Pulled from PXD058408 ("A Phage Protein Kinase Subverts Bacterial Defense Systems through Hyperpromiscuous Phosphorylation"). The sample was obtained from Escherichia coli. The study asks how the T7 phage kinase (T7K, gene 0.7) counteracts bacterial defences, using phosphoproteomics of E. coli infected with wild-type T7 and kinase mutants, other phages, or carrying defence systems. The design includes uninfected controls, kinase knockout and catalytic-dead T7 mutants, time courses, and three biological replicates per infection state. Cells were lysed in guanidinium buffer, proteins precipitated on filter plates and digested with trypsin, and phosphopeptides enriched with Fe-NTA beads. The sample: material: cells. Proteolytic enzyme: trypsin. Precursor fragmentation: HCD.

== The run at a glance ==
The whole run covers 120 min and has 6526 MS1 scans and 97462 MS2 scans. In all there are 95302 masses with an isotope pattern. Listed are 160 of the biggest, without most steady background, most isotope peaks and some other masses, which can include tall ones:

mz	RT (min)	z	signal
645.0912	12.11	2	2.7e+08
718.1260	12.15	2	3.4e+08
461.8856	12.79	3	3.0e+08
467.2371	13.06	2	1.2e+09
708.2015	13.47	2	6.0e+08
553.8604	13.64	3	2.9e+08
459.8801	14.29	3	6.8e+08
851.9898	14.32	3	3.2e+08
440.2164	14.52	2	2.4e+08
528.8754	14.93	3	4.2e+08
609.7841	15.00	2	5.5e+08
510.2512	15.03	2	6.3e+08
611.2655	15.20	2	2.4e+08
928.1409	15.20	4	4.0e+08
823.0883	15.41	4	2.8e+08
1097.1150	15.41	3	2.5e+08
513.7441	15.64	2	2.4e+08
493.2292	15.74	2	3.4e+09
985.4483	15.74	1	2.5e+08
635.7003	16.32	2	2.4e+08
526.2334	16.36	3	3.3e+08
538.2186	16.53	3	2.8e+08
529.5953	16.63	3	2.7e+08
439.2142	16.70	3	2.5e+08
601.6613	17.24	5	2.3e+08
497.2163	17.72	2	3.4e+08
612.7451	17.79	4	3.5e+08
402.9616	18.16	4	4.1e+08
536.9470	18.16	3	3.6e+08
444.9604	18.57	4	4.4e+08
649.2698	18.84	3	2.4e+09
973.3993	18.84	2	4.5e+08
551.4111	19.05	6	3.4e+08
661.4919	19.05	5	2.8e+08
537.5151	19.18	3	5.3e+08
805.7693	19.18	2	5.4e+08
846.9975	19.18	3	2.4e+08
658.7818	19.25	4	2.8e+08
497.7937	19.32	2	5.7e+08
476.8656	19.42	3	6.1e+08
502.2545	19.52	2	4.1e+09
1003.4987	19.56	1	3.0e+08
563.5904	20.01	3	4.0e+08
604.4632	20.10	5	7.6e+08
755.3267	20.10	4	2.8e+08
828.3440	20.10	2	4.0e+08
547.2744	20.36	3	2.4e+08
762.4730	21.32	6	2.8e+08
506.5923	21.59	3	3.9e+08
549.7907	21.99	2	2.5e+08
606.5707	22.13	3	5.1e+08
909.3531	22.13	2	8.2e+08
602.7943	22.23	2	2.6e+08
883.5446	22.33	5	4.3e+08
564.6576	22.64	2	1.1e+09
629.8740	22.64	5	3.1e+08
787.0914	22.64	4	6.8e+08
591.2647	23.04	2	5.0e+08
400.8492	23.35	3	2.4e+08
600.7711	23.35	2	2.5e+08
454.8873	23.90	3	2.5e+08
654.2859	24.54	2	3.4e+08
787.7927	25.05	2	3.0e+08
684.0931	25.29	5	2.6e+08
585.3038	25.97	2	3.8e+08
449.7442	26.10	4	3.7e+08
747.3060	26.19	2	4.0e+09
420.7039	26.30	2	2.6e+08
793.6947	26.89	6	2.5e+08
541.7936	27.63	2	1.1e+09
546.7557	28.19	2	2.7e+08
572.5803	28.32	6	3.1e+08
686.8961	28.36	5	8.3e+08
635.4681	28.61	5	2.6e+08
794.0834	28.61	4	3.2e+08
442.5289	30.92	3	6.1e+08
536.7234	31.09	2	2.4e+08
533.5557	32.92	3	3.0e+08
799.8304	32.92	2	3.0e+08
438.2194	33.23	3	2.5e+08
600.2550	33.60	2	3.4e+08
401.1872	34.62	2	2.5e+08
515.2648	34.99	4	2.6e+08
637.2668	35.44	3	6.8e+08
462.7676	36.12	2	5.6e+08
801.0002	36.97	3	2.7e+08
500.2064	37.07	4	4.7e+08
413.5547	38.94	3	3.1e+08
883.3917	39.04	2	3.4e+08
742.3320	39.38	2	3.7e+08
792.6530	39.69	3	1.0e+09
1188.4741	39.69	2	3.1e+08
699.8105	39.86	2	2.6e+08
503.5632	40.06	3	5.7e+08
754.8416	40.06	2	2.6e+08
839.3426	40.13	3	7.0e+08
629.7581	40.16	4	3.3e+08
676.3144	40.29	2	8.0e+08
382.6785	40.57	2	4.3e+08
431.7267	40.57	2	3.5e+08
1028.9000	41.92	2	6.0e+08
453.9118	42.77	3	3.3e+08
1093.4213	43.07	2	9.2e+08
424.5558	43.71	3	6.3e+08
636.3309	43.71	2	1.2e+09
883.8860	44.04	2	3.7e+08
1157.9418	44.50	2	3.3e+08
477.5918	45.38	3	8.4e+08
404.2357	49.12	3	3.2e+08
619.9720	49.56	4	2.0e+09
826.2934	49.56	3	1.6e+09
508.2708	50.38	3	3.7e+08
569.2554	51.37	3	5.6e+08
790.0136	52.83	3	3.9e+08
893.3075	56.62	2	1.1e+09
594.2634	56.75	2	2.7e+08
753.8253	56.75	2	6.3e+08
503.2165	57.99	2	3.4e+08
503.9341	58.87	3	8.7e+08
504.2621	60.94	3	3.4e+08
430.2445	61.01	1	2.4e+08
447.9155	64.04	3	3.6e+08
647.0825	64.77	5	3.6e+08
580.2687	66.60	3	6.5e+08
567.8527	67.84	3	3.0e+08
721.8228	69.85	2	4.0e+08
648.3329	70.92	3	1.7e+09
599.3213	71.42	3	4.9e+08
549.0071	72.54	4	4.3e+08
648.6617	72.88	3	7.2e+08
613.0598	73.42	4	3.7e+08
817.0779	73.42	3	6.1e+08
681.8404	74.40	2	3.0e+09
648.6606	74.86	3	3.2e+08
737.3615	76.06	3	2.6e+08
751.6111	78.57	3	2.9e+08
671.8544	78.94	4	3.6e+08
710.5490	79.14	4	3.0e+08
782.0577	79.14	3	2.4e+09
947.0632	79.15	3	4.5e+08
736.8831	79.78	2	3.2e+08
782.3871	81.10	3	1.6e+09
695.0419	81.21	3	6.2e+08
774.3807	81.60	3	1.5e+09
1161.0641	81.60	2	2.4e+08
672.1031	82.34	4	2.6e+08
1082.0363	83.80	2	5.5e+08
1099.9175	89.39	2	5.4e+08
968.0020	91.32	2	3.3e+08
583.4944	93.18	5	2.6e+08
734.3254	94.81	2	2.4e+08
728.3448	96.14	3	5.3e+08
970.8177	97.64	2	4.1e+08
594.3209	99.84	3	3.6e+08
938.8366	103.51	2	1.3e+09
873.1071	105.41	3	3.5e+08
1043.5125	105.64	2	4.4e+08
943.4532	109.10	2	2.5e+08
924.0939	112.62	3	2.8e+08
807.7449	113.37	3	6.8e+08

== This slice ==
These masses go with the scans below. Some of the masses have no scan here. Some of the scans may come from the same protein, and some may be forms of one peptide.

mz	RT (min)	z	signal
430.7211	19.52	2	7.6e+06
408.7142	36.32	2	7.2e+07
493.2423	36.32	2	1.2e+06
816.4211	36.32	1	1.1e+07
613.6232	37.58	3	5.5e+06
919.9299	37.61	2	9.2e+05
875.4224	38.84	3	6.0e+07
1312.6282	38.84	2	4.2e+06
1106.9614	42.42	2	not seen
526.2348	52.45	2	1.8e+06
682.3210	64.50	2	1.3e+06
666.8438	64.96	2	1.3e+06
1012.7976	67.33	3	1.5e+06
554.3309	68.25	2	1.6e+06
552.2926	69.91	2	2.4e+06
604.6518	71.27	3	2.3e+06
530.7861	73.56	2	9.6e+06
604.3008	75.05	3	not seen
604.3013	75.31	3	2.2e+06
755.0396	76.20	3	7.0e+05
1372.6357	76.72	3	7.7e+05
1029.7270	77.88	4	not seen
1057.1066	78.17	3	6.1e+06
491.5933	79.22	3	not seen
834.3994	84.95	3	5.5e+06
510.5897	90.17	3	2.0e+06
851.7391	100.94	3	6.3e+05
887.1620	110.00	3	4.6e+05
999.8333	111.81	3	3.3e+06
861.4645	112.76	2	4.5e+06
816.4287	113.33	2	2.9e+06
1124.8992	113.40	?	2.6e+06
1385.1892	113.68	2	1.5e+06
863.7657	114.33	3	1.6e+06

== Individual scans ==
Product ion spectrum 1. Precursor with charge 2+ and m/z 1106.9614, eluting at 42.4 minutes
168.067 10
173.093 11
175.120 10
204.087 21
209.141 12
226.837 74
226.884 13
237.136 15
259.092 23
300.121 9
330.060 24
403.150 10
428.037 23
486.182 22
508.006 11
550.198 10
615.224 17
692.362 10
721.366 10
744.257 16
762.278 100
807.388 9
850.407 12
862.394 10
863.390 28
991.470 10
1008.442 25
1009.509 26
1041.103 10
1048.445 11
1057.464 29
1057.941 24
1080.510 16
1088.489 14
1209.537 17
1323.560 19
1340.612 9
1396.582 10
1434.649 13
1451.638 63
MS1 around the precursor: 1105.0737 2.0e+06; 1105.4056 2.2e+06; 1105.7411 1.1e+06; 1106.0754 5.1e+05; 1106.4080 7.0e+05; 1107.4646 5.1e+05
Putative peptide: HLQLNDETEENQPDSGEEE
Est. probability: 0.90
Other contenders: none in contention
From: Chromosome partition protein MukE (mukE, P22524)
Assigned peaks:
m/z 259.092: y(2)-18
m/z 300.121: PDS internal
m/z 486.182: PDSGE internal
m/z 550.198: y(5)
m/z 615.224: PDSGEE internal
m/z 721.366: b(6)
m/z 762.278: y(7)
m/z 850.407: b(7)
m/z 1209.537: b(10)
m/z 1451.638: b(12)

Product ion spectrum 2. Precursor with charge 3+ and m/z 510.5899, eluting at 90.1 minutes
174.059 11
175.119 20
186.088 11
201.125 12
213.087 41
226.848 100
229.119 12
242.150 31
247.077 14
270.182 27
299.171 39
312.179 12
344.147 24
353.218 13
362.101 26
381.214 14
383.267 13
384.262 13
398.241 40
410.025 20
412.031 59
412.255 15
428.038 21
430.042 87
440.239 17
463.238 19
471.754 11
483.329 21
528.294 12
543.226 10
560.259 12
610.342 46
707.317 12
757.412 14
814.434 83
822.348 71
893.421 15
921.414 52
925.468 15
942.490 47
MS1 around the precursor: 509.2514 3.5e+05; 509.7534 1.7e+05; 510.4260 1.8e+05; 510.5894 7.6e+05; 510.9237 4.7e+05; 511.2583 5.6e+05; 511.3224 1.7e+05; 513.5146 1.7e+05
Putative peptide: MDDLLQGFVAQHR
Est. probability: 0.99
Other contenders: none in contention
From: Pyrimidine/purine nucleotide 5'-monophosphate nucleosidase (ppnN, P0ADS0)
Assigned peaks:
m/z 175.119: y(1)
m/z 247.077: b(2)
m/z 299.171: LQG internal
m/z 312.179: y(2)
m/z 344.147: DDL internal
m/z 362.101: b(3)
m/z 412.255: LLQG internal
m/z 440.239: y(3)
m/z 463.238: y(8)-17^2
m/z 471.754: y(8)^2
m/z 528.294: y(9)^2
m/z 610.342: y(5)
m/z 757.412: y(6)
m/z 814.434: y(7)
m/z 925.468: y(8)-17
m/z 942.490: y(8)

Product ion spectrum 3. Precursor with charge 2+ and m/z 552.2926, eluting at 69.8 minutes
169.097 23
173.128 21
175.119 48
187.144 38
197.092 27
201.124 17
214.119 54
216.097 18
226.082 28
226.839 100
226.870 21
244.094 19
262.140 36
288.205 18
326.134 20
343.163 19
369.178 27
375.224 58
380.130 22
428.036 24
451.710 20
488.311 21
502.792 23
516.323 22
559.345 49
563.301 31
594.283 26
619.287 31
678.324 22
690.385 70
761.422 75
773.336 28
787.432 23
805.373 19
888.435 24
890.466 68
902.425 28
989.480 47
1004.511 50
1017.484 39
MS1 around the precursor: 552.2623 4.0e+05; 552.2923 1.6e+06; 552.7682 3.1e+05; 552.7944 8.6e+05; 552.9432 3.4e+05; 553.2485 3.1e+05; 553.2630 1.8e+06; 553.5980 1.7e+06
Putative peptide: VNEAMAILDK
Est. probability: 0.99
Other contenders: none in contention
Assigned peaks:
m/z 197.092: b(2)-17
m/z 214.119: b(2)
m/z 216.097: NE-28 internal
m/z 226.082: NE-18 internal
m/z 244.094: NE internal
m/z 262.140: y(2)
m/z 326.134: b(3)-17
m/z 343.163: b(3)
m/z 375.224: y(3)
m/z 488.311: y(4)
m/z 559.345: y(5)
m/z 690.385: y(6)
m/z 761.422: y(7)
m/z 890.466: y(8)
m/z 1004.511: y(9)

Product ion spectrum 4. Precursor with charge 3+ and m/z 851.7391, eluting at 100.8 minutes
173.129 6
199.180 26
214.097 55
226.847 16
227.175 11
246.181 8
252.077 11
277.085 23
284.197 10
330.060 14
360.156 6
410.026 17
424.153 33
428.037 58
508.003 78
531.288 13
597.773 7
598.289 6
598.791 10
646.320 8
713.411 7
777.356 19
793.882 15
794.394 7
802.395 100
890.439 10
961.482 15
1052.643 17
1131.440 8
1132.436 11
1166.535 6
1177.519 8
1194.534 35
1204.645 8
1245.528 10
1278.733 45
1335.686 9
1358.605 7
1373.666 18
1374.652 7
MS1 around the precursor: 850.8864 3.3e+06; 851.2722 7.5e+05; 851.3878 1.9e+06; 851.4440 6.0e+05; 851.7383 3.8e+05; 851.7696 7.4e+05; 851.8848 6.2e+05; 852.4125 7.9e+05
Putative peptide: IIGIDLGTTNSC[+305.0682]VAIMDGTTPR
Est. probability: 0.35
Other contenders: none in contention
From: Chaperone protein DnaK (dnaK, P0A6Z0), if the peptide is right
Assigned peaks:
m/z 199.180: a(2)
m/z 227.175: b(2)
m/z 284.197: b(3)
m/z 531.288: y(5)
m/z 646.320: y(6)
m/z 777.356: y(7)
m/z 890.439: y(8)
m/z 961.482: y(9)

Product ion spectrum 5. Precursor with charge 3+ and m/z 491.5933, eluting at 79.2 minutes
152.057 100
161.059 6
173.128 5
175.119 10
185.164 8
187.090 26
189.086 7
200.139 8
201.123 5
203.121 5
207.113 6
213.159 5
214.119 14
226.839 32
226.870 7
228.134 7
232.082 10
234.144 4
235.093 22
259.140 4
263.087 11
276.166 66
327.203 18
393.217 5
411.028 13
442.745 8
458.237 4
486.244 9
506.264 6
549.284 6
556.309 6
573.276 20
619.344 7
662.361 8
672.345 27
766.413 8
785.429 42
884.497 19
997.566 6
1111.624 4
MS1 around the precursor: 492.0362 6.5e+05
Putative peptide: MMVNLVIVSHSSR
Est. probability: 0.99
Other contenders: none in contention
From: phosphoenolpyruvate--glycerone phosphotransferase (ycgC, A0A0H3JIM0)
Assigned peaks:
m/z 175.119: y(1)
m/z 235.093: a(2)
m/z 263.087: b(2)
m/z 327.203: VNL internal
m/z 393.217: y(7)^2
m/z 442.745: y(8)^2
m/z 486.244: y(4)
m/z 556.309: y(10)^2
m/z 573.276: y(5)
m/z 662.361: y(12)-18^2
m/z 672.345: y(6)
m/z 785.429: y(7)
m/z 884.497: y(8)
m/z 997.566: y(9)
m/z 1111.624: y(10)

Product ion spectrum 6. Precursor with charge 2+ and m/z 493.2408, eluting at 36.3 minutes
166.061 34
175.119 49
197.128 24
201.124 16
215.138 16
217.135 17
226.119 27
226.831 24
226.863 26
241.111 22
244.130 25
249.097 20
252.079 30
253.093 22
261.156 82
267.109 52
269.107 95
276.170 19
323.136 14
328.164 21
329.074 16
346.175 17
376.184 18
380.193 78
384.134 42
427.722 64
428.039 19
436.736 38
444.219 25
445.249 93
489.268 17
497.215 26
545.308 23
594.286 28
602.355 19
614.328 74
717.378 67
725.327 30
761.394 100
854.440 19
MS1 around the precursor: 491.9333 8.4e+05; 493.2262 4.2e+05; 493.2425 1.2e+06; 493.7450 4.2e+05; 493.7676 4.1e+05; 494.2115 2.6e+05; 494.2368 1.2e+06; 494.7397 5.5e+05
Putative peptide: MHDLLDNK
Est. probability: 0.99
Other contenders: none in contention
From: Uncharacterized protein YqcC (yqcC, Q46919)
Assigned peaks:
m/z 241.111: a(2)
m/z 244.130: y(2)-17
m/z 261.156: y(2)
m/z 269.107: b(2)
m/z 376.184: y(3)
m/z 384.134: b(3)
m/z 427.722: y(7)^2
m/z 489.268: y(4)
m/z 497.215: b(4)
m/z 602.355: y(5)
m/z 717.378: y(6)
m/z 725.327: b(6)
m/z 854.440: y(7)

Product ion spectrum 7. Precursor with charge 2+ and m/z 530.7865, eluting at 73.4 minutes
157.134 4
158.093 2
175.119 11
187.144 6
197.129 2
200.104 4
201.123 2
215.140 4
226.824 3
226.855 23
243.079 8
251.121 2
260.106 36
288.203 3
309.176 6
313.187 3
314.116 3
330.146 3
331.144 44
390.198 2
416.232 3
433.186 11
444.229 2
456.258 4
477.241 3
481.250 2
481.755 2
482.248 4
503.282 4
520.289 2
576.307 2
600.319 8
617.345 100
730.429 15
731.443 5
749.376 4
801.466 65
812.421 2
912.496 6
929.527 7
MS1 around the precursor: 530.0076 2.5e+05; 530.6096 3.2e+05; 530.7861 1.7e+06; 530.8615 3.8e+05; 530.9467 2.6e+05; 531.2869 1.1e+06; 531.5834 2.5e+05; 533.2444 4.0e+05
Putative peptide: MQAIPMTLR
Est. probability: 0.99
Other contenders: none in contention
From: Transcription elongation factor GreA (greA, P0A6W7)
Assigned peaks:
m/z 158.093: y(1)-17
m/z 175.119: y(1)
m/z 187.144: TL-28 internal
m/z 197.129: TL-18 internal
m/z 200.104: QA internal
m/z 215.140: TL internal
m/z 243.079: b(2)-17
m/z 260.106: b(2)
m/z 288.203: y(2)
m/z 309.176: y(5)^2
m/z 313.187: QAI internal
m/z 314.116: b(3)-17
m/z 330.146: PMT internal
m/z 331.144: b(3)
m/z 416.232: a(4)
m/z 444.229: b(4)
m/z 456.258: y(8)-18^2
m/z 520.289: y(4)
m/z 600.319: y(5)-17
m/z 617.345: y(5)
m/z 730.429: y(6)
m/z 801.466: y(7)
m/z 912.496: y(8)-17
m/z 929.527: y(8)

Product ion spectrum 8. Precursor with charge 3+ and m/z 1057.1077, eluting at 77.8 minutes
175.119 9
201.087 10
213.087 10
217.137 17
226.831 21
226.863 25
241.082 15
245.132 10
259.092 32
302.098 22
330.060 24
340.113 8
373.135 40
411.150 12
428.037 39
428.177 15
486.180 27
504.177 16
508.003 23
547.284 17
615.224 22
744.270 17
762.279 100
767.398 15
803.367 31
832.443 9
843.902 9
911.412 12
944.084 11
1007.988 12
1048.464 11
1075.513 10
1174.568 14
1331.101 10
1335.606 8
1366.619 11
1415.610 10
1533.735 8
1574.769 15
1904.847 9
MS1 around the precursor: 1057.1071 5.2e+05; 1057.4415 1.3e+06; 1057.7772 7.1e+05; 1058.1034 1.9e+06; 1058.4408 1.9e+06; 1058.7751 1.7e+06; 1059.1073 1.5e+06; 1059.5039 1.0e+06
Putative peptide: DGEAMPIENHLQLNDETEENQPDSGEEE
Est. probability: 0.60
Other contenders: none in contention
From: Chromosome partition protein MukE (mukE, P22524), if the peptide is right
Assigned peaks:
m/z 259.092: y(2)-18
m/z 302.098: b(3)
m/z 373.135: b(4)
m/z 428.177: QPDS internal
m/z 486.180: PDSGE internal
m/z 504.177: b(5)
m/z 615.224: PDSGEE internal
m/z 744.270: y(7)-18
m/z 762.279: y(7)
m/z 1335.606: b(12)

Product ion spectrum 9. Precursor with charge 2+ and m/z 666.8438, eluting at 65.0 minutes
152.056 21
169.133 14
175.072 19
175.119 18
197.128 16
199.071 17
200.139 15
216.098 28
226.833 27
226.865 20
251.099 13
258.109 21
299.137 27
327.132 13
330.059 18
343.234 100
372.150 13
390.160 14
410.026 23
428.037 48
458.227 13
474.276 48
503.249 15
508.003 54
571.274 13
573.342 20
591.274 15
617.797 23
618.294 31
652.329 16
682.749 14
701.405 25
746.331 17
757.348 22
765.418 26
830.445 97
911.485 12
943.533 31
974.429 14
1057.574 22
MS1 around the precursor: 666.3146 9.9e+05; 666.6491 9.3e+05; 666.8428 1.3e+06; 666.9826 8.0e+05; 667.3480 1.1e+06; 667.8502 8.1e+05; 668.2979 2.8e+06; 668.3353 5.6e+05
Putative peptide: SSTNIEQVMPVK
Est. probability: 0.99
Other contenders: none in contention
From: Chromosome partition protein MukE (mukE, P22524)
Assigned peaks:
m/z 169.133: PV-28 internal
m/z 175.072: b(2)
m/z 197.128: PV internal
m/z 216.098: TN internal
m/z 258.109: b(3)-18
m/z 343.234: y(3)
m/z 372.150: b(4)-18
m/z 390.160: b(4)
m/z 458.227: TNIE internal
m/z 474.276: y(4)
m/z 503.249: b(5)
m/z 573.342: y(5)
m/z 701.405: y(6)
m/z 830.445: y(7)
m/z 943.533: y(8)
m/z 1057.574: y(9)

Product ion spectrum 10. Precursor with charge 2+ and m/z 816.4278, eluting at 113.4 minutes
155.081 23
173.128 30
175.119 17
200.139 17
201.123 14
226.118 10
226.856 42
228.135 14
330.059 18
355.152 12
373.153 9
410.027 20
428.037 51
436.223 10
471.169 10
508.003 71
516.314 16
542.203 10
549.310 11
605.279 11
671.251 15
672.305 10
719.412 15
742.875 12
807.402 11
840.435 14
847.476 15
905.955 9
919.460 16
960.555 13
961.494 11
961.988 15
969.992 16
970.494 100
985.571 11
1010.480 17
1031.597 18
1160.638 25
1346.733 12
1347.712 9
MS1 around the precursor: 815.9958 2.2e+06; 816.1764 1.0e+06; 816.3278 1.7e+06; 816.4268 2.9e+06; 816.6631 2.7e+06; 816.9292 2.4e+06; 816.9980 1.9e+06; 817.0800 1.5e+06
Putative peptide: PGMSVEAIQGIIASMK
Est. probability: 0.99
Other contenders: none in contention
From: Pole-localizer protein TmaR (tmaR, P0A8M8)
Assigned peaks:
m/z 155.081: b(2)
m/z 373.153: b(4)
m/z 436.223: y(4)
m/z 549.310: y(5)
m/z 672.305: b(7)
m/z 719.412: y(7)
m/z 847.476: y(8)
m/z 960.555: y(9)
m/z 1031.597: y(10)
m/z 1160.638: y(11)
m/z 1346.733: y(13)

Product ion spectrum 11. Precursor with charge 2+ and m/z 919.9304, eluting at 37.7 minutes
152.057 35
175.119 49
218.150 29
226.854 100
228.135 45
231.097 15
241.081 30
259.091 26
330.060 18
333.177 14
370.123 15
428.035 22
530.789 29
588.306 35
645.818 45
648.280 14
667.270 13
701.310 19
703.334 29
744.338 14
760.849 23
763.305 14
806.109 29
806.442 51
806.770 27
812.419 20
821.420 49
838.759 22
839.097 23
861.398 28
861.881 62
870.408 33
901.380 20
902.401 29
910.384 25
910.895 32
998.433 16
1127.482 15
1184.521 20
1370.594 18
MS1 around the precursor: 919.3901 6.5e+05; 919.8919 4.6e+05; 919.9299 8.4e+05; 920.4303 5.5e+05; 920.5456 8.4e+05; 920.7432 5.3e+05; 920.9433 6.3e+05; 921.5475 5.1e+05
Putative peptide: VQIQDAGHQVDDAEDAK
Est. probability: 0.99
Other contenders: none in contention
From: Transcriptional regulatory protein PhoP (phoP, Q8X738)
Assigned peaks:
m/z 218.150: y(2)
m/z 228.135: b(2)
m/z 333.177: y(3)
m/z 648.280: y(6)
m/z 763.305: y(7)
m/z 861.398: y(16)-18^2
m/z 861.881: y(16)-17^2
m/z 870.408: y(16)^2
m/z 1127.482: y(10)
m/z 1184.521: y(11)
m/z 1370.594: y(13)

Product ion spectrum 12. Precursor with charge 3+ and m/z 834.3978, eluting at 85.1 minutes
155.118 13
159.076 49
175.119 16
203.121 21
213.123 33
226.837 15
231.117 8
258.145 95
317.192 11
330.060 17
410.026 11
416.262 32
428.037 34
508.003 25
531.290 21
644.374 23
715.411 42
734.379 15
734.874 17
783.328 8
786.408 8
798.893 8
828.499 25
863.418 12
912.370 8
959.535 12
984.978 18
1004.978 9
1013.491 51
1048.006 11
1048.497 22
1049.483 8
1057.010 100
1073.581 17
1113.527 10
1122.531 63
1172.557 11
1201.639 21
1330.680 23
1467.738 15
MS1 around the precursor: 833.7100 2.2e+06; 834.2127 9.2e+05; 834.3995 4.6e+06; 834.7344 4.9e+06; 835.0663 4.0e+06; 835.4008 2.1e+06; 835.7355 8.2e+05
Putative peptide: SAVMSGGSVEEHEQNMLALDVAAR
Est. probability: 0.99
Other contenders: none in contention
Assigned peaks:
m/z 159.076: b(2)
m/z 175.119: y(1)
m/z 203.121: VM-28 internal
m/z 231.117: VM internal
m/z 258.145: b(3)
m/z 317.192: y(3)
m/z 416.262: y(4)
m/z 531.290: y(5)
m/z 644.374: y(6)
m/z 715.411: y(7)
m/z 734.379: y(13)^2
m/z 734.874: y(13)^2 iso1
m/z 798.893: y(14)^2
m/z 828.499: y(8)
m/z 863.418: y(15)^2
m/z 959.535: y(9)
m/z 984.978: y(18)^2
m/z 1004.978: y(19)-17^2
m/z 1013.491: y(19)^2
m/z 1048.006: y(20)-18^2
m/z 1048.497: y(20)-17^2
m/z 1057.010: y(20)^2
m/z 1073.581: y(10)
m/z 1113.527: y(21)-18^2
m/z 1122.531: y(21)^2
m/z 1201.639: y(11)
m/z 1330.680: y(12)
m/z 1467.738: y(13)

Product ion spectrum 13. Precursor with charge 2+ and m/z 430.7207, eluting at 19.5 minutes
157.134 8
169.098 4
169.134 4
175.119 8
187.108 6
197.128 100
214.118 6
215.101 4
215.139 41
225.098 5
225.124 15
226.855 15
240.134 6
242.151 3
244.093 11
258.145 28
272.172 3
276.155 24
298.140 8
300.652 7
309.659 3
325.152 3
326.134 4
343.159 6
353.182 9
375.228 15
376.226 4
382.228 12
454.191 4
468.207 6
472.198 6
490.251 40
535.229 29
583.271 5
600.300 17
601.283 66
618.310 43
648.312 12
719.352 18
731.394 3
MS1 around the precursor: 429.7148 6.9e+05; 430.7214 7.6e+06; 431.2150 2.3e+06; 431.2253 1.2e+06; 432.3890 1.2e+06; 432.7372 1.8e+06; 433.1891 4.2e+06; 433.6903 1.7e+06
Putative peptide: EIQDVEK
Est. probability: 0.99
Other contenders: none in contention
From: Pole-localizer protein TmaR (tmaR, P0A8M8)
Assigned peaks:
m/z 187.108: DV-28 internal
m/z 215.101: DV internal
m/z 215.139: a(2)
m/z 225.124: b(2)-18
m/z 242.151: IQ internal
m/z 244.093: QD internal
m/z 258.145: y(2)-18
m/z 276.155: y(2)
m/z 300.652: y(5)-18^2
m/z 309.659: y(5)^2
m/z 343.159: QDV internal
m/z 353.182: b(3)-18
m/z 375.228: y(3)
m/z 468.207: b(4)-18
m/z 490.251: y(4)
m/z 600.300: y(5)-18
m/z 601.283: y(5)-17
m/z 618.310: y(5)
m/z 731.394: y(6)

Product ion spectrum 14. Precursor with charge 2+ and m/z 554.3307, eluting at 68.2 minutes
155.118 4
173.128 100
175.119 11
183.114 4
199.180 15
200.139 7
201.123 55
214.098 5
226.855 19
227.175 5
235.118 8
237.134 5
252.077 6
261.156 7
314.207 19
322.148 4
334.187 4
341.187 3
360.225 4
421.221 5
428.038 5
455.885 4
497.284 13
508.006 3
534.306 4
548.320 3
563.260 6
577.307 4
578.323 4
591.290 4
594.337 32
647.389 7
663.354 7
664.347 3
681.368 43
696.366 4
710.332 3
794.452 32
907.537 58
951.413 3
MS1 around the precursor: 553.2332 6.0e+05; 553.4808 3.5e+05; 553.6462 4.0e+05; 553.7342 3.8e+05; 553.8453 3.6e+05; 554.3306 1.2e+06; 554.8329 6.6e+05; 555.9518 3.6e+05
Putative peptide: TVLISPHVNK
Est. probability: 0.99
Other contenders: none in contention
From: Small ribosomal subunit protein uS10 (rpsJ, P0A7R7)
Assigned peaks:
m/z 173.128: a(2)
m/z 183.114: b(2)-18
m/z 199.180: LI-28 internal
m/z 201.123: b(2)
m/z 227.175: LI internal
m/z 235.118: PH internal
m/z 237.134: HV internal
m/z 261.156: y(2)
m/z 314.207: b(3)
m/z 322.148: SPH internal
m/z 334.187: PHV internal
m/z 341.187: y(6)^2
m/z 360.225: y(3)
m/z 421.221: SPHV internal
m/z 497.284: y(4)
m/z 577.307: y(5)-17
m/z 594.337: y(5)
m/z 663.354: y(6)-18
m/z 664.347: y(6)-17
m/z 681.368: y(6)
m/z 794.452: y(7)
m/z 907.537: y(8)

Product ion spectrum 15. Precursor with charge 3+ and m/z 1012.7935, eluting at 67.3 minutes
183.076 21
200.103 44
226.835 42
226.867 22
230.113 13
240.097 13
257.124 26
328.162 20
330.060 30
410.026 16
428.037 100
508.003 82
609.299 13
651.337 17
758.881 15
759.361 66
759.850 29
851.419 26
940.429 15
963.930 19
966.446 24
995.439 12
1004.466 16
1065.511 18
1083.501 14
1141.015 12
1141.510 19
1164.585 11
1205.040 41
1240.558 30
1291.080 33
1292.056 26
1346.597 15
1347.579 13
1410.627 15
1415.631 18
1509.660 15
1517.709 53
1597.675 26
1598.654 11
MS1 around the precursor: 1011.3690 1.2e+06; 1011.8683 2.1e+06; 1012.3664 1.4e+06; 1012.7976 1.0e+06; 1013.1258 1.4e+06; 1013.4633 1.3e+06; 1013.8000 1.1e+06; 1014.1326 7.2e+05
Putative peptide: AQQQTAGADASANNAKDDDVVDAEFEEVK
Est. probability: 0.99
Other contenders: none in contention
From: Chaperone protein DnaK (dnaK, P0A6Z0)
Assigned peaks:
m/z 183.076: b(2)-17
m/z 200.103: b(2)
m/z 230.113: TAG internal
m/z 328.162: b(3)
m/z 651.337: y(5)
m/z 851.419: y(7)
m/z 966.446: y(8)
m/z 1004.466: y(18)^2
m/z 1065.511: y(9)
m/z 1083.501: y(20)^2
m/z 1141.015: y(21)^2
m/z 1141.510: y(21)^2 iso1
m/z 1164.585: y(10)
m/z 1205.040: y(23)^2
m/z 1240.558: y(24)^2
m/z 1291.080: y(25)^2
m/z 1346.597: y(26)-17^2
m/z 1410.627: y(27)-17^2
m/z 1509.660: y(13)

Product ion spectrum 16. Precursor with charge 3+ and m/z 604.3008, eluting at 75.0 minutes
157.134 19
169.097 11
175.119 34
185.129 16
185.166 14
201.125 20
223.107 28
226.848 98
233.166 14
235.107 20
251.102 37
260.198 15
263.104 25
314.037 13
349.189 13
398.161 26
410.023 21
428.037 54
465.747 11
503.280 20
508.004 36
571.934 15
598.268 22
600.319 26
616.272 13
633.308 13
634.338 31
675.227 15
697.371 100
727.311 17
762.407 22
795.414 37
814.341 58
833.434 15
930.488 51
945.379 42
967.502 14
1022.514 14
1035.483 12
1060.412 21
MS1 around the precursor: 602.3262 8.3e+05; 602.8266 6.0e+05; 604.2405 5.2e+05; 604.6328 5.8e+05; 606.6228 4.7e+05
Putative peptide: GKFDANFTPAQMQSLR
Est. probability: 0.90
Other contenders: none in contention
Assigned peaks:
m/z 169.097: b(2)-17
m/z 175.119: y(1)
m/z 465.747: y(8)^2
m/z 616.272: b(6)-17
m/z 633.308: b(6)
m/z 634.338: y(5)
m/z 762.407: y(6)
m/z 833.434: y(7)
m/z 930.488: y(8)

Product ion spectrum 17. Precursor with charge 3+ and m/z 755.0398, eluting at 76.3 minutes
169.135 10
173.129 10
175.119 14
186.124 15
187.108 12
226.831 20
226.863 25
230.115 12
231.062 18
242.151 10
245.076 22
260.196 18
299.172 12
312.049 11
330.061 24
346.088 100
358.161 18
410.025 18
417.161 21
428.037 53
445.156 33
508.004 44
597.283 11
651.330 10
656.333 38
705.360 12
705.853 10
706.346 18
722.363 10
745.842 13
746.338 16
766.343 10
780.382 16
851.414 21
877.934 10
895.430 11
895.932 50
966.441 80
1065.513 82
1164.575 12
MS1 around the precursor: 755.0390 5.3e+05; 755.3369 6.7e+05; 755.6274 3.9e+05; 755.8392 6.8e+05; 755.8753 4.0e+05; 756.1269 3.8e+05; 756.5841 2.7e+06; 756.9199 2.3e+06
Putative peptide: unidentified
Some peaks fit a peptide that may have been co-isolated: DDDVVDAEFEEVK [z=2] - b(2) 231.062, b(3) 346.088, b(4) 445.156, y(6) 780.382, y(7) 851.414, y(8) 966.441, y(9) 1065.513, y(10) 1164.575

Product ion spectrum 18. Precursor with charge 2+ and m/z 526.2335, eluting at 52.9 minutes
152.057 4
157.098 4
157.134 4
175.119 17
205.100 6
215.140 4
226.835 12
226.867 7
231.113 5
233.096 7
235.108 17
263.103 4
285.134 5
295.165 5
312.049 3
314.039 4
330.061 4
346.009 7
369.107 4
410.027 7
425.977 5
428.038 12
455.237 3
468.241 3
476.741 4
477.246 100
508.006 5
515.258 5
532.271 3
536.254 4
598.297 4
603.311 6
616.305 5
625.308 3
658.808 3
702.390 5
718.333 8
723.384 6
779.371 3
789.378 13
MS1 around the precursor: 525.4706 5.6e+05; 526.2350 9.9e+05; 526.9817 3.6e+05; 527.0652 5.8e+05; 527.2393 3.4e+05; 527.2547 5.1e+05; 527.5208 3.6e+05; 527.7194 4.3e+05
Putative peptide: DFADAELDR
Est. probability: 0.90
Other contenders: none in contention
From: Ribonuclease G (rng, P0A9J2)
Assigned peaks:
m/z 175.119: y(1)
m/z 235.108: a(2)
m/z 263.103: b(2)
m/z 532.271: y(4)
m/z 603.311: y(5)
m/z 718.333: y(6)
m/z 789.378: y(7)

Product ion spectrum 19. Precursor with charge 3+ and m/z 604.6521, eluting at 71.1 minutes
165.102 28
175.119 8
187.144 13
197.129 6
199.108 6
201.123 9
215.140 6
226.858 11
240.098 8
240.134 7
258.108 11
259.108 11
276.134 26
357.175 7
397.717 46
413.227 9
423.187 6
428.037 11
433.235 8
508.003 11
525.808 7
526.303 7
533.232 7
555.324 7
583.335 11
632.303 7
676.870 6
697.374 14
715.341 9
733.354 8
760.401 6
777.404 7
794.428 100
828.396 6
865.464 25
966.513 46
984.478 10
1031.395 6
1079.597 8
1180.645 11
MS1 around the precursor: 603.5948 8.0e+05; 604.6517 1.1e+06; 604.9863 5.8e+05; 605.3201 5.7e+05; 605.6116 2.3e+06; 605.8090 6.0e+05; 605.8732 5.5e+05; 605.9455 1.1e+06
Putative peptide: FQQEVTITAPNGLHTR
Est. probability: 0.90
Other contenders: none in contention
From: Phosphocarrier protein HPr (ptsH, P0AA06)
Assigned peaks:
m/z 175.119: y(1)
m/z 187.144: TI-28 internal
m/z 197.129: TI-18 internal
m/z 201.123: VT internal
m/z 215.140: TI internal
m/z 240.098: QE-18 internal
m/z 258.108: QE internal
m/z 259.108: b(2)-17
m/z 276.134: b(2)
m/z 357.175: QEV internal
m/z 397.717: y(7)^2
m/z 413.227: y(3)
m/z 433.235: y(8)^2
m/z 533.232: b(4)
m/z 583.335: y(5)
m/z 632.303: b(5)
m/z 697.374: y(6)
m/z 715.341: b(6)-18
m/z 733.354: b(6)
m/z 760.401: y(14)-17^2
m/z 777.404: y(7)-17
m/z 794.428: y(7)
m/z 865.464: y(8)
m/z 966.513: y(9)
m/z 1079.597: y(10)
m/z 1180.645: y(11)

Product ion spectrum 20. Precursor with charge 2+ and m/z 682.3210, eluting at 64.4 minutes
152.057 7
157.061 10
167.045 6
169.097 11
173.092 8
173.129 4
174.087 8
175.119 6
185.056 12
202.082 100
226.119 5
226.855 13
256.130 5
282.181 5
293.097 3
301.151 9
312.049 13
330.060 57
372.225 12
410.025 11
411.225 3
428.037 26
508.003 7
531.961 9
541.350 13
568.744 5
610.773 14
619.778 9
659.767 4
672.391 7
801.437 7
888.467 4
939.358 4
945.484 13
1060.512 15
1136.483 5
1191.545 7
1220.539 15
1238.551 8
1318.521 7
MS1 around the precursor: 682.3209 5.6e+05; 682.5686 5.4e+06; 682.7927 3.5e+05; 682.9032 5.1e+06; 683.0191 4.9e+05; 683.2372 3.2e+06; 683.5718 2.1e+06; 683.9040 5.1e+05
Putative peptide: TAMDGSEMPGVIR
Est. probability: 0.99
Other contenders: none in contention
From: FKBP-type 16 kDa peptidyl-prolyl cis-trans isomerase (fkpB, P0AEM2)
Assigned peaks:
m/z 173.092: b(2)
m/z 175.119: y(1)
m/z 541.350: y(5)
m/z 672.391: y(6)
m/z 801.437: y(7)
m/z 888.467: y(8)
m/z 945.484: y(9)
m/z 1060.512: y(10)
m/z 1191.545: y(11)

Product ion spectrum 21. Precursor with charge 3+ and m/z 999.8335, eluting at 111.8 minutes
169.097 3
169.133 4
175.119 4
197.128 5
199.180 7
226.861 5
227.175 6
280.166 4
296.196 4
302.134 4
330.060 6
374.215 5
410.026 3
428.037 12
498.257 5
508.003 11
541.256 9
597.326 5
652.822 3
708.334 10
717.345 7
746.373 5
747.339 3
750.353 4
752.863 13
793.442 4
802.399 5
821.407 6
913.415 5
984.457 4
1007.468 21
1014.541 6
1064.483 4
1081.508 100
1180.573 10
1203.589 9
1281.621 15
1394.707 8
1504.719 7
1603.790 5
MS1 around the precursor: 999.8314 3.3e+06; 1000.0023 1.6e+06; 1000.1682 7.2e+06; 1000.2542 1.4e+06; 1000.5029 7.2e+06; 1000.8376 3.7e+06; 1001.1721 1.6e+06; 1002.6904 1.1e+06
Putative peptide: KTAEDYLGEPVTEAVITVPAYFNDAQR
Est. probability: 0.99
Other contenders: none in contention
From: Chaperone protein DnaK (dnaK, P0A6Z0)
Assigned peaks:
m/z 169.097: PA internal
m/z 169.133: PV-28 internal
m/z 175.119: y(1)
m/z 197.128: PV internal
m/z 302.134: TAE internal
m/z 374.215: y(3)
m/z 498.257: PVTEA internal
m/z 541.256: y(9)^2
m/z 597.326: PVTEAV internal
m/z 652.822: b(12)^2
m/z 708.334: b(13)-18^2
m/z 717.345: b(13)^2
m/z 750.353: y(6)
m/z 752.863: b(14)^2
m/z 802.399: b(15)^2
m/z 821.407: b(7)
m/z 913.415: y(7)
m/z 984.457: y(8)
m/z 1007.468: b(9)
m/z 1064.483: y(9)-17
m/z 1081.508: y(9)
m/z 1180.573: y(10)
m/z 1203.589: b(11)
m/z 1281.621: y(11)
m/z 1394.707: y(12)
m/z 1504.719: b(14)
m/z 1603.790: b(15)

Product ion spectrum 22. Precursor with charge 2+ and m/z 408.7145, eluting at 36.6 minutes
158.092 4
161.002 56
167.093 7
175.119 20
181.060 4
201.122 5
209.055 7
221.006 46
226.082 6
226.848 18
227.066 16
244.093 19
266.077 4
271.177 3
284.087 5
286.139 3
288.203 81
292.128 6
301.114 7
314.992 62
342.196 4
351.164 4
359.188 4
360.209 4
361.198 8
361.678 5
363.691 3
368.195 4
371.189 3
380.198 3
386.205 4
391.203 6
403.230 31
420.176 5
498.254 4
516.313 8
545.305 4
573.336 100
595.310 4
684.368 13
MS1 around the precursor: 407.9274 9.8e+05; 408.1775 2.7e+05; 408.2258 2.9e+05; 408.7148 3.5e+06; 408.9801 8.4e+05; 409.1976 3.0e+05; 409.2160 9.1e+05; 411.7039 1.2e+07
Putative peptide: DQGIDLR
Est. probability: 0.99
Other contenders: none in contention
From: Chaperone protein DnaK (dnaK, P0A6Z0)
Assigned peaks:
m/z 158.092: y(1)-17
m/z 175.119: y(1)
m/z 226.082: b(2)-18
m/z 227.066: b(2)-17
m/z 244.093: b(2)
m/z 271.177: y(2)-17
m/z 284.087: b(3)-17
m/z 286.139: GID internal
m/z 288.203: y(2)
m/z 301.114: b(3)
m/z 342.196: y(6)-18^2
m/z 386.205: y(3)-17
m/z 403.230: y(3)
m/z 516.313: y(4)
m/z 573.336: y(5)
m/z 684.368: y(6)-17

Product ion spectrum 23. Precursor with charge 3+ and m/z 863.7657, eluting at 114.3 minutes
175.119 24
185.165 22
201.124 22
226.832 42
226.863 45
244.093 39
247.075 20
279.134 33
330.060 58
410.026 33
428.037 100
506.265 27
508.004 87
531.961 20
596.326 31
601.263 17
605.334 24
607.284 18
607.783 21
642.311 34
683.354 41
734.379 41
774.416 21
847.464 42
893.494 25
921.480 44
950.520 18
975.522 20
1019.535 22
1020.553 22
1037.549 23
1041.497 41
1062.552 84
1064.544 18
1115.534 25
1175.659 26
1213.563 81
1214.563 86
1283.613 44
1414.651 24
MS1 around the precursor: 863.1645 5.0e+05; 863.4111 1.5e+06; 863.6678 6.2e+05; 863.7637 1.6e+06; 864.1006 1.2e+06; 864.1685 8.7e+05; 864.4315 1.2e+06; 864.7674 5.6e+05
Putative peptide: MITHISPLGSMDMLSQLEVDMLK
Est. probability: 0.99
Other contenders: none in contention
From: Pyrimidine/purine nucleotide 5'-monophosphate nucleosidase (ppnN, P0ADS0)
Assigned peaks:
m/z 506.265: y(4)
m/z 596.326: b(5)
m/z 601.263: PLGSMD internal
m/z 605.334: y(5)
m/z 642.311: b(12)^2
m/z 683.354: b(6)
m/z 734.379: y(6)
m/z 847.464: y(7)
m/z 893.494: b(8)
m/z 950.520: b(9)
m/z 975.522: y(8)
m/z 1019.535: b(10)-18
m/z 1037.549: b(10)
m/z 1062.552: y(9)
m/z 1283.613: b(12)
m/z 1414.651: b(13)

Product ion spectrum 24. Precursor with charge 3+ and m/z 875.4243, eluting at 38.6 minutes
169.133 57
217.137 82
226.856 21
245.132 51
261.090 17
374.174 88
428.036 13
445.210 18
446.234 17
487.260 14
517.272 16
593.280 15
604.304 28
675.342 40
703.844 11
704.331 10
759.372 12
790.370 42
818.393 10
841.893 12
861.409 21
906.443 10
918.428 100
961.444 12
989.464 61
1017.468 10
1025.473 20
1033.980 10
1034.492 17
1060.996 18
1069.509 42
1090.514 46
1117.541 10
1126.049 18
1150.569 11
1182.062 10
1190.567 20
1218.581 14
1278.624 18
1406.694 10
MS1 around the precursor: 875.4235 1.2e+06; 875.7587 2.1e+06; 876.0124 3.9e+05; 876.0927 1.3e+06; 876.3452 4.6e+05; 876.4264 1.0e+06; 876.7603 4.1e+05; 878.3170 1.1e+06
Putative peptide: LMEIAQQQHAQQQTAGADASANNAK
Est. probability: 0.99
Other contenders: none in contention
From: Chaperone protein DnaK (dnaK, P0A6Z0)
Assigned peaks:
m/z 217.137: a(2)
m/z 245.132: b(2)
m/z 261.090: ME internal
m/z 374.174: b(3)
m/z 445.210: MEIA internal
m/z 446.234: y(4)
m/z 487.260: b(4)
m/z 517.272: y(5)
m/z 604.304: y(6)
m/z 675.342: y(7)
m/z 703.844: b(12)^2
m/z 759.372: b(13)-17^2
m/z 790.370: y(8)
m/z 818.393: b(14)^2
m/z 841.893: y(17)^2
m/z 861.409: y(9)
m/z 918.428: y(10)
m/z 961.444: y(19)-17^2
m/z 989.464: y(11)
m/z 1025.473: y(20)-17^2
m/z 1033.980: y(20)^2
m/z 1060.996: y(21)-17^2
m/z 1069.509: y(21)^2
m/z 1090.514: y(12)
m/z 1117.541: y(22)-17^2
m/z 1126.049: y(22)^2
m/z 1150.569: b(10)
m/z 1182.062: y(23)-17^2
m/z 1190.567: y(23)^2
m/z 1218.581: y(13)
m/z 1278.624: b(11)
m/z 1406.694: b(12)

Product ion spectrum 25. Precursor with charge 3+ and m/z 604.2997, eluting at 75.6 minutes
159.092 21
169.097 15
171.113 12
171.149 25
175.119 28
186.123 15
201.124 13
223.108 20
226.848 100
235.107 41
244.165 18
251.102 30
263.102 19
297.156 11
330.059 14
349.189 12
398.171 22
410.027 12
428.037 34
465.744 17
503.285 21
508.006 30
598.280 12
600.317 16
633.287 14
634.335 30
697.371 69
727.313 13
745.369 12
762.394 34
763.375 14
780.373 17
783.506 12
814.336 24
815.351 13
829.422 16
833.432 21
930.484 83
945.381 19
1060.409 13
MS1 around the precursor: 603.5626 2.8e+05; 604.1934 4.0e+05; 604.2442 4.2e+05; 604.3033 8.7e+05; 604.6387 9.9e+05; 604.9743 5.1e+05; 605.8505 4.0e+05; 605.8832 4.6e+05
Same precursor as scan 16. Shared peaks include scan 16's y(1), y(5), y(6), y(7), y(8) and y(8)^2.
Putative peptide: GKFDANFTPAQMQSLR
Est. probability: 0.99
Other contenders: none in contention
Assigned peaks:
m/z 169.097: b(2)-17
m/z 175.119: y(1)
m/z 186.123: b(2)
m/z 297.156: PAQ internal
m/z 465.744: y(8)^2
m/z 634.335: y(5)
m/z 745.369: y(6)-17
m/z 762.394: y(6)
m/z 780.373: b(7)
m/z 833.432: y(7)
m/z 930.484: y(8)

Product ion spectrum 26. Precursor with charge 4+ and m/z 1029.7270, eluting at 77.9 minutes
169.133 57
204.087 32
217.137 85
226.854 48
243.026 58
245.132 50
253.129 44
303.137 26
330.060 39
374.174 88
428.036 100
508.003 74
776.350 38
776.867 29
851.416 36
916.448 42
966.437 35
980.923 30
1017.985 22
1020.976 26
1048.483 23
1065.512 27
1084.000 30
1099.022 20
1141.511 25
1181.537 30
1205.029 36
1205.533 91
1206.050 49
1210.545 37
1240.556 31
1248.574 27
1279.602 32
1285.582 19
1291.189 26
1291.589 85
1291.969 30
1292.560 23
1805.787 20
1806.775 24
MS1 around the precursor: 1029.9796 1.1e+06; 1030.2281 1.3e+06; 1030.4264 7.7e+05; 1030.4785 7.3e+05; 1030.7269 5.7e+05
Putative peptide: LMEIAQQQHAQQQTAGADASANN[+0.9840]AKDDDVVDAEFEEVK
Est. probability: 0.35
Other contenders: LMEIAQQQHAQQQTAGADASAN[+0.9840]NAKDDDVVDAEFEEVK (prob. 0.30); LMEIAQQQHAQQQTAGADASANNAKDDDVVDAEFEEVK with an M+1 precursor (prob. 0.10)
From: Chaperone protein DnaK (dnaK, P0A6Z0), if the peptide is right
Assigned peaks under the best match:
m/z 217.137: a(2)
m/z 245.132: b(2)
m/z 374.174: b(3)
m/z 851.416: y(7)
m/z 966.437: y(8)
m/z 1048.483: y(19)^2
m/z 1065.512: y(9)
m/z 1084.000: y(20)^2
m/z 1141.511: y(21)^2
m/z 1205.533: y(23)^2
m/z 1210.545: y(34)^3
m/z 1279.602: y(11)
m/z 1291.589: y(25)^2
m/z 1805.787: y(16)-18
m/z 1806.775: b(34)^2

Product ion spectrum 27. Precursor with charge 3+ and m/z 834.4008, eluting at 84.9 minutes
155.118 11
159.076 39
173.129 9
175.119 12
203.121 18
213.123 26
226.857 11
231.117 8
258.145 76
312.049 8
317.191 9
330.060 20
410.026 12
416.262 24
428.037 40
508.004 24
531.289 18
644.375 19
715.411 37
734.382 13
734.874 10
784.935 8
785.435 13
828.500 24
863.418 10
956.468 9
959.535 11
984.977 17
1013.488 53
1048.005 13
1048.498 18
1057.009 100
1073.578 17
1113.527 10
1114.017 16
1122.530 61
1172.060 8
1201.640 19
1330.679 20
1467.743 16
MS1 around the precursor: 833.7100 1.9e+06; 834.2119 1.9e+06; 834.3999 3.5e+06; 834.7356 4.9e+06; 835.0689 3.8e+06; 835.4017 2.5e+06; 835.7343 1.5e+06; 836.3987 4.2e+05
The same precursor as scan 12 and at about the same time. Recurring here: that scan's y(12), y(13), y(13)^2, y(15)^2, y(18)^2, y(19)^2, y(20)^2 and y(21)^2.
Putative peptide: SAVMSGGSVEEHEQNMLALDVAAR
Est. probability: 0.99
Other contenders: none in contention
Assigned peaks:
m/z 159.076: b(2)
m/z 175.119: y(1)
m/z 203.121: VM-28 internal
m/z 231.117: VM internal
m/z 258.145: b(3)
m/z 317.191: y(3)
m/z 416.262: y(4)
m/z 531.289: y(5)
m/z 644.375: y(6)
m/z 715.411: y(7)
m/z 734.382: y(13)^2
m/z 828.500: y(8)
m/z 863.418: y(15)^2
m/z 956.468: y(17)^2
m/z 959.535: y(9)
m/z 984.977: y(18)^2
m/z 1013.488: y(19)^2
m/z 1048.005: y(20)-18^2
m/z 1048.498: y(20)-17^2
m/z 1057.009: y(20)^2
m/z 1073.578: y(10)
m/z 1113.527: y(21)-18^2
m/z 1114.017: y(21)-17^2
m/z 1122.530: y(21)^2
m/z 1172.060: y(22)^2
m/z 1201.640: y(11)
m/z 1330.679: y(12)
m/z 1467.743: y(13)

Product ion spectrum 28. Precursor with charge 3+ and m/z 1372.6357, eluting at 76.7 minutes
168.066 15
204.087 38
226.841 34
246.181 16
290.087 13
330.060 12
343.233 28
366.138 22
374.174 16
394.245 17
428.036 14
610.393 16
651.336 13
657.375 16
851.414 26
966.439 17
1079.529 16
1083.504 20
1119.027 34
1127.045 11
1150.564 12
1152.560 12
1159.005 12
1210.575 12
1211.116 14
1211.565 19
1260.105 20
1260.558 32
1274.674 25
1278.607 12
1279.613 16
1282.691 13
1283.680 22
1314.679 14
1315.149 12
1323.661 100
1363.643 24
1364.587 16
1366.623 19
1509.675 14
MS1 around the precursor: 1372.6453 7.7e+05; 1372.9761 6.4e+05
Putative peptide: LMEIAQQQHAQQQTAGADASANNAKDDDVVDAEFEEVK with an M+1 precursor
Est. probability: 0.70
Other contenders: LMEIAQQQHAQQQTAGADASANN[+0.9840]AKDDDVVDAEFEEVK (prob. 0.05); LMEIAQQQHAQQQTAGADASAN[+0.9840]NAKDDDVVDAEFEEVK (prob. 0.05)
From: Chaperone protein DnaK (dnaK, P0A6Z0), if the peptide is right
Assigned peaks under the best match:
m/z 246.181: y(2)
m/z 374.174: b(3)
m/z 651.336: y(5)
m/z 851.414: y(7)
m/z 966.439: y(8)
m/z 1079.529: b(9)
m/z 1083.504: y(20)^2
m/z 1150.564: b(10)
m/z 1279.613: y(11)
m/z 1366.623: precursor-17^3

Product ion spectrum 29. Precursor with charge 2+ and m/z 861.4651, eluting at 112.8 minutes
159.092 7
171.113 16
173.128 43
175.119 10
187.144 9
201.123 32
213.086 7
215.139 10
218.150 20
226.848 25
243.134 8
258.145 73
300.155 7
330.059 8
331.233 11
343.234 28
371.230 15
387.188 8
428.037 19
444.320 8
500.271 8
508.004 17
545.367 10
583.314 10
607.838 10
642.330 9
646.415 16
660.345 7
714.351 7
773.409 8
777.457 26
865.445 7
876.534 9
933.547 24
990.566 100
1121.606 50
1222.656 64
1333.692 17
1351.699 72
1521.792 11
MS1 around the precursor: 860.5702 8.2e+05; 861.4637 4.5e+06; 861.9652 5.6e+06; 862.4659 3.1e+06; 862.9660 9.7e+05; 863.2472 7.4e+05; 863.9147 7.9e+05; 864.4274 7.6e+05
Putative peptide: SLGIETMGGVMTTLIAK
Est. probability: 0.99
Other contenders: none in contention
From: Chaperone protein DnaK (dnaK, P0A6Z0)
Assigned peaks:
m/z 171.113: LG internal
m/z 173.128: a(2)
m/z 187.144: TL-28 internal
m/z 201.123: b(2)
m/z 215.139: TL internal
m/z 218.150: y(2)
m/z 243.134: IE internal
m/z 258.145: b(3)
m/z 300.155: GIE internal
m/z 331.233: y(3)
m/z 343.234: a(4)
m/z 371.230: b(4)
m/z 444.320: y(4)
m/z 500.271: b(5)
m/z 545.367: y(5)
m/z 583.314: b(6)-18
m/z 646.415: y(6)
m/z 714.351: b(7)-18
m/z 777.457: y(7)
m/z 933.547: y(9)
m/z 990.566: y(10)
m/z 1121.606: y(11)
m/z 1222.656: y(12)
m/z 1333.692: y(13)-18
m/z 1351.699: y(13)
m/z 1521.792: y(15)

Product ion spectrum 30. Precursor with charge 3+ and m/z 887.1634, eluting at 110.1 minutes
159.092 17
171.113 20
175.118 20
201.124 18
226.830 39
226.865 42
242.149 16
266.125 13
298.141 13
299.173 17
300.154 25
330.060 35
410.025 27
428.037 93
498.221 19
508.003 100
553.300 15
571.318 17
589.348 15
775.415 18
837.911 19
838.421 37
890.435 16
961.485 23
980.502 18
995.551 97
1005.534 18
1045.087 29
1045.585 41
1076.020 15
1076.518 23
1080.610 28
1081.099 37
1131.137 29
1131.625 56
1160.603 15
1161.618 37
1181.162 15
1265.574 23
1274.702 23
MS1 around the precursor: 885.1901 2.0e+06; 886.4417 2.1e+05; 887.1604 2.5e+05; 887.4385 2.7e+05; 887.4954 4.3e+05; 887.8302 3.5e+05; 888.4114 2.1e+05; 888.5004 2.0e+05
Putative peptide: LGEVTAVPGRPIPVAQLADADALMVR
Est. probability: 0.90
Other contenders: none in contention
From: Erythronate-4-phosphate dehydrogenase (pdxB, P05459)
Assigned peaks:
m/z 171.113: b(2)
m/z 175.118: y(1)
m/z 299.173: VAQ internal
m/z 300.154: b(3)
m/z 553.300: b(6)-18
m/z 571.318: b(6)
m/z 589.348: y(5)
m/z 775.415: y(7)
m/z 890.435: y(8)
m/z 961.485: y(9)
m/z 995.551: y(19)^2
m/z 1045.087: y(20)^2
m/z 1045.585: y(20)^2 iso1
m/z 1080.610: y(21)^2
m/z 1131.137: y(22)^2

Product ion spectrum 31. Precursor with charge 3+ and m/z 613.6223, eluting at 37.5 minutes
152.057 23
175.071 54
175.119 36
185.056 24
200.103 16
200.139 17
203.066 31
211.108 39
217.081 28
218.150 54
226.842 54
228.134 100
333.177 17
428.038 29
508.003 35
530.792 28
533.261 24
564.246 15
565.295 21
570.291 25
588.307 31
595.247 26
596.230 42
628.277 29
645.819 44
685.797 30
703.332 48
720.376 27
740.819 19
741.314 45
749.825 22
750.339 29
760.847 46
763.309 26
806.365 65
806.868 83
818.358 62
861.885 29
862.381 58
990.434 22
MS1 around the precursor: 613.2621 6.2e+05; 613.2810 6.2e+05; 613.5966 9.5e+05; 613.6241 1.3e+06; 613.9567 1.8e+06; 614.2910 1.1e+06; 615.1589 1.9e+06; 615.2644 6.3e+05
Same neutral mass as scan 11, in a different charge state and at about the same time. Recurring here: that scan's b(2), y(2), y(3) and y(7).
Putative peptide: VQIQDAGHQVDDAEDAK
Est. probability: 0.99
Other contenders: none in contention
From: Transcriptional regulatory protein PhoP (phoP, Q8X738)
Assigned peaks:
m/z 200.139: a(2)
m/z 211.108: b(2)-17
m/z 218.150: y(2)
m/z 228.134: b(2)
m/z 333.177: y(3)
m/z 533.261: y(5)
m/z 564.246: y(10)^2
m/z 628.277: y(12)^2
m/z 685.797: y(13)^2
m/z 740.819: y(14)-18^2
m/z 741.314: y(14)-17^2
m/z 749.825: y(14)^2
m/z 763.309: y(7)
m/z 806.365: y(15)^2
m/z 806.868: y(15)^2 iso1
m/z 861.885: y(16)-17^2
m/z 862.381: y(8)
m/z 990.434: y(9)

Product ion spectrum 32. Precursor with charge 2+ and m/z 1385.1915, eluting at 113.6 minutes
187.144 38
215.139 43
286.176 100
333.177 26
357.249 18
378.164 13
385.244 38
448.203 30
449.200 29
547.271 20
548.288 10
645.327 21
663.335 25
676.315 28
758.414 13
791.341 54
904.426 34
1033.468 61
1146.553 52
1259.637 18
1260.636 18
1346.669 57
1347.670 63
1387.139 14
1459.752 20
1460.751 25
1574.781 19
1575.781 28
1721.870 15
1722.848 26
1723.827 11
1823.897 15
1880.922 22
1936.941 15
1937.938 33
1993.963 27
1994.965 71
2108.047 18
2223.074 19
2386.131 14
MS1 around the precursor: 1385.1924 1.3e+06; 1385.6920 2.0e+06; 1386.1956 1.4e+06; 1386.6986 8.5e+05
Putative peptide: TIAVYDLGGGTFDISIIEIDEVDGEK
Est. probability: 0.99
Other contenders: none in contention
From: Chaperone protein DnaK (dnaK, P0A6Z0)
Assigned peaks:
m/z 187.144: a(2)
m/z 215.139: b(2)
m/z 286.176: b(3)
m/z 333.177: y(3)
m/z 357.249: a(4)
m/z 378.164: VYD internal
m/z 385.244: b(4)
m/z 448.203: y(4)
m/z 449.200: AVYD internal
m/z 547.271: y(5)
m/z 645.327: b(6)-18
m/z 663.335: b(6)
m/z 676.315: y(6)
m/z 758.414: b(7)-18
m/z 791.341: y(7)
m/z 904.426: y(8)
m/z 1033.468: y(9)
m/z 1146.553: y(10)
m/z 1259.637: y(11)
m/z 1260.636: y(11) iso1
m/z 1346.669: y(12)
m/z 1347.670: y(12) iso1
m/z 1459.752: y(13)
m/z 1460.751: y(13) iso1
m/z 1574.781: y(14)
m/z 1575.781: y(14) iso1
m/z 1936.941: y(18)
m/z 1937.938: y(18) iso1
m/z 1993.963: y(19)

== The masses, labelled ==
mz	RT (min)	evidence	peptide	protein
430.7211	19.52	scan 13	EIQDVEK	tmaR
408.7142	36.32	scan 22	DQGIDLR	dnaK
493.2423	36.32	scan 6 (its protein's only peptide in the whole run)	MHDLLDNK	yqcC (rests on one peptide)
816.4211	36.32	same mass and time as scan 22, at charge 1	DQGIDLR	dnaK
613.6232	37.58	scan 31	VQIQDAGHQVDDAEDAK	phoP
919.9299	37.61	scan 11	VQIQDAGHQVDDAEDAK	phoP
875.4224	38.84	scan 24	LMEIAQQQHAQQQTAGADASANNAK	dnaK
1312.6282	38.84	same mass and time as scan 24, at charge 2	LMEIAQQQHAQQQTAGADASANNAK	dnaK
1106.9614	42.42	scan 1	HLQLNDETEENQPDSGEEE	mukE
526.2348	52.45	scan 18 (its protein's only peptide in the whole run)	DFADAELDR	rng (rests on one peptide)
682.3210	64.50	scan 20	TAMDGSEMPGVIR	fkpB
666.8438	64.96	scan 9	SSTNIEQVMPVK	mukE
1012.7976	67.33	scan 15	AQQQTAGADASANNAKDDDVVDAEFEEVK	dnaK
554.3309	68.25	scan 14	TVLISPHVNK	rpsJ
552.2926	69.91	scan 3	VNEAMAILDK	-
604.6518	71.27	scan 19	FQQEVTITAPNGLHTR	ptsH
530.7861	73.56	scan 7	MQAIPMTLR	greA
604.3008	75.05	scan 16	GKFDANFTPAQMQSLR	-
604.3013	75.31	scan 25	GKFDANFTPAQMQSLR	-
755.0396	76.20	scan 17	not assigned	-
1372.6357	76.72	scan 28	LMEIAQQQHAQQQTAGADASANNAKDDDVVDAEFEEVK with an M+1 precursor (uncertain)	dnaK, if the peptide is right
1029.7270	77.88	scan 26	LMEIAQQQHAQQQTAGADASANN[+0.9840]AKDDDVVDAEFEEVK (only a guess)	dnaK, if the peptide is right
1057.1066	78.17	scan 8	DGEAMPIENHLQLNDETEENQPDSGEEE (uncertain)	mukE, if the peptide is right
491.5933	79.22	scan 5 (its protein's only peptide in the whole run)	MMVNLVIVSHSSR	ycgC (rests on one peptide)
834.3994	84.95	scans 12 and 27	SAVMSGGSVEEHEQNMLALDVAAR	-
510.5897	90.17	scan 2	MDDLLQGFVAQHR	ppnN
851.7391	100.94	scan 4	IIGIDLGTTNSC[+305.0682]VAIMDGTTPR (only a guess)	dnaK, if the peptide is right
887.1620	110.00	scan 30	LGEVTAVPGRPIPVAQLADADALMVR	pdxB
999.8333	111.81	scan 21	KTAEDYLGEPVTEAVITVPAYFNDAQR	dnaK
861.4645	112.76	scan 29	SLGIETMGGVMTTLIAK	dnaK
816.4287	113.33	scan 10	PGMSVEAIQGIIASMK	tmaR
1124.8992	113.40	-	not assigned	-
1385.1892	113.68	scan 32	TIAVYDLGGGTFDISIIEIDEVDGEK	dnaK
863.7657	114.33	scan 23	MITHISPLGSMDMLSQLEVDMLK	ppnN

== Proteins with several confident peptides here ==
- Scans 1 and 9: 2 peptides of Chromosome partition protein MukE (mukE, P22524). These scans cover residues 2-13 and 216-234 of its 234 residues. Scan 8 may belong here too.
- Scans 2 and 23: 2 peptides of Pyrimidine/purine nucleotide 5'-monophosphate nucleosidase (ppnN, P0ADS0). These scans cover residues 1-23 and 426-438 of its 454 residues.
- Scans 10 and 13: 2 peptides of Pole-localizer protein TmaR (tmaR, P0A8M8). These scans cover residues 27-33 and 54-69 of its 109 residues.
- Scans 15, 21, 22, 24, 29 and 32: 6 peptides of Chaperone protein DnaK (dnaK, P0A6Z0). These scans cover residues 125-151, 189-214, 247-253, 398-414 and 598-635 of its 638 residues. Scans 4, 26 and 28 may belong here too.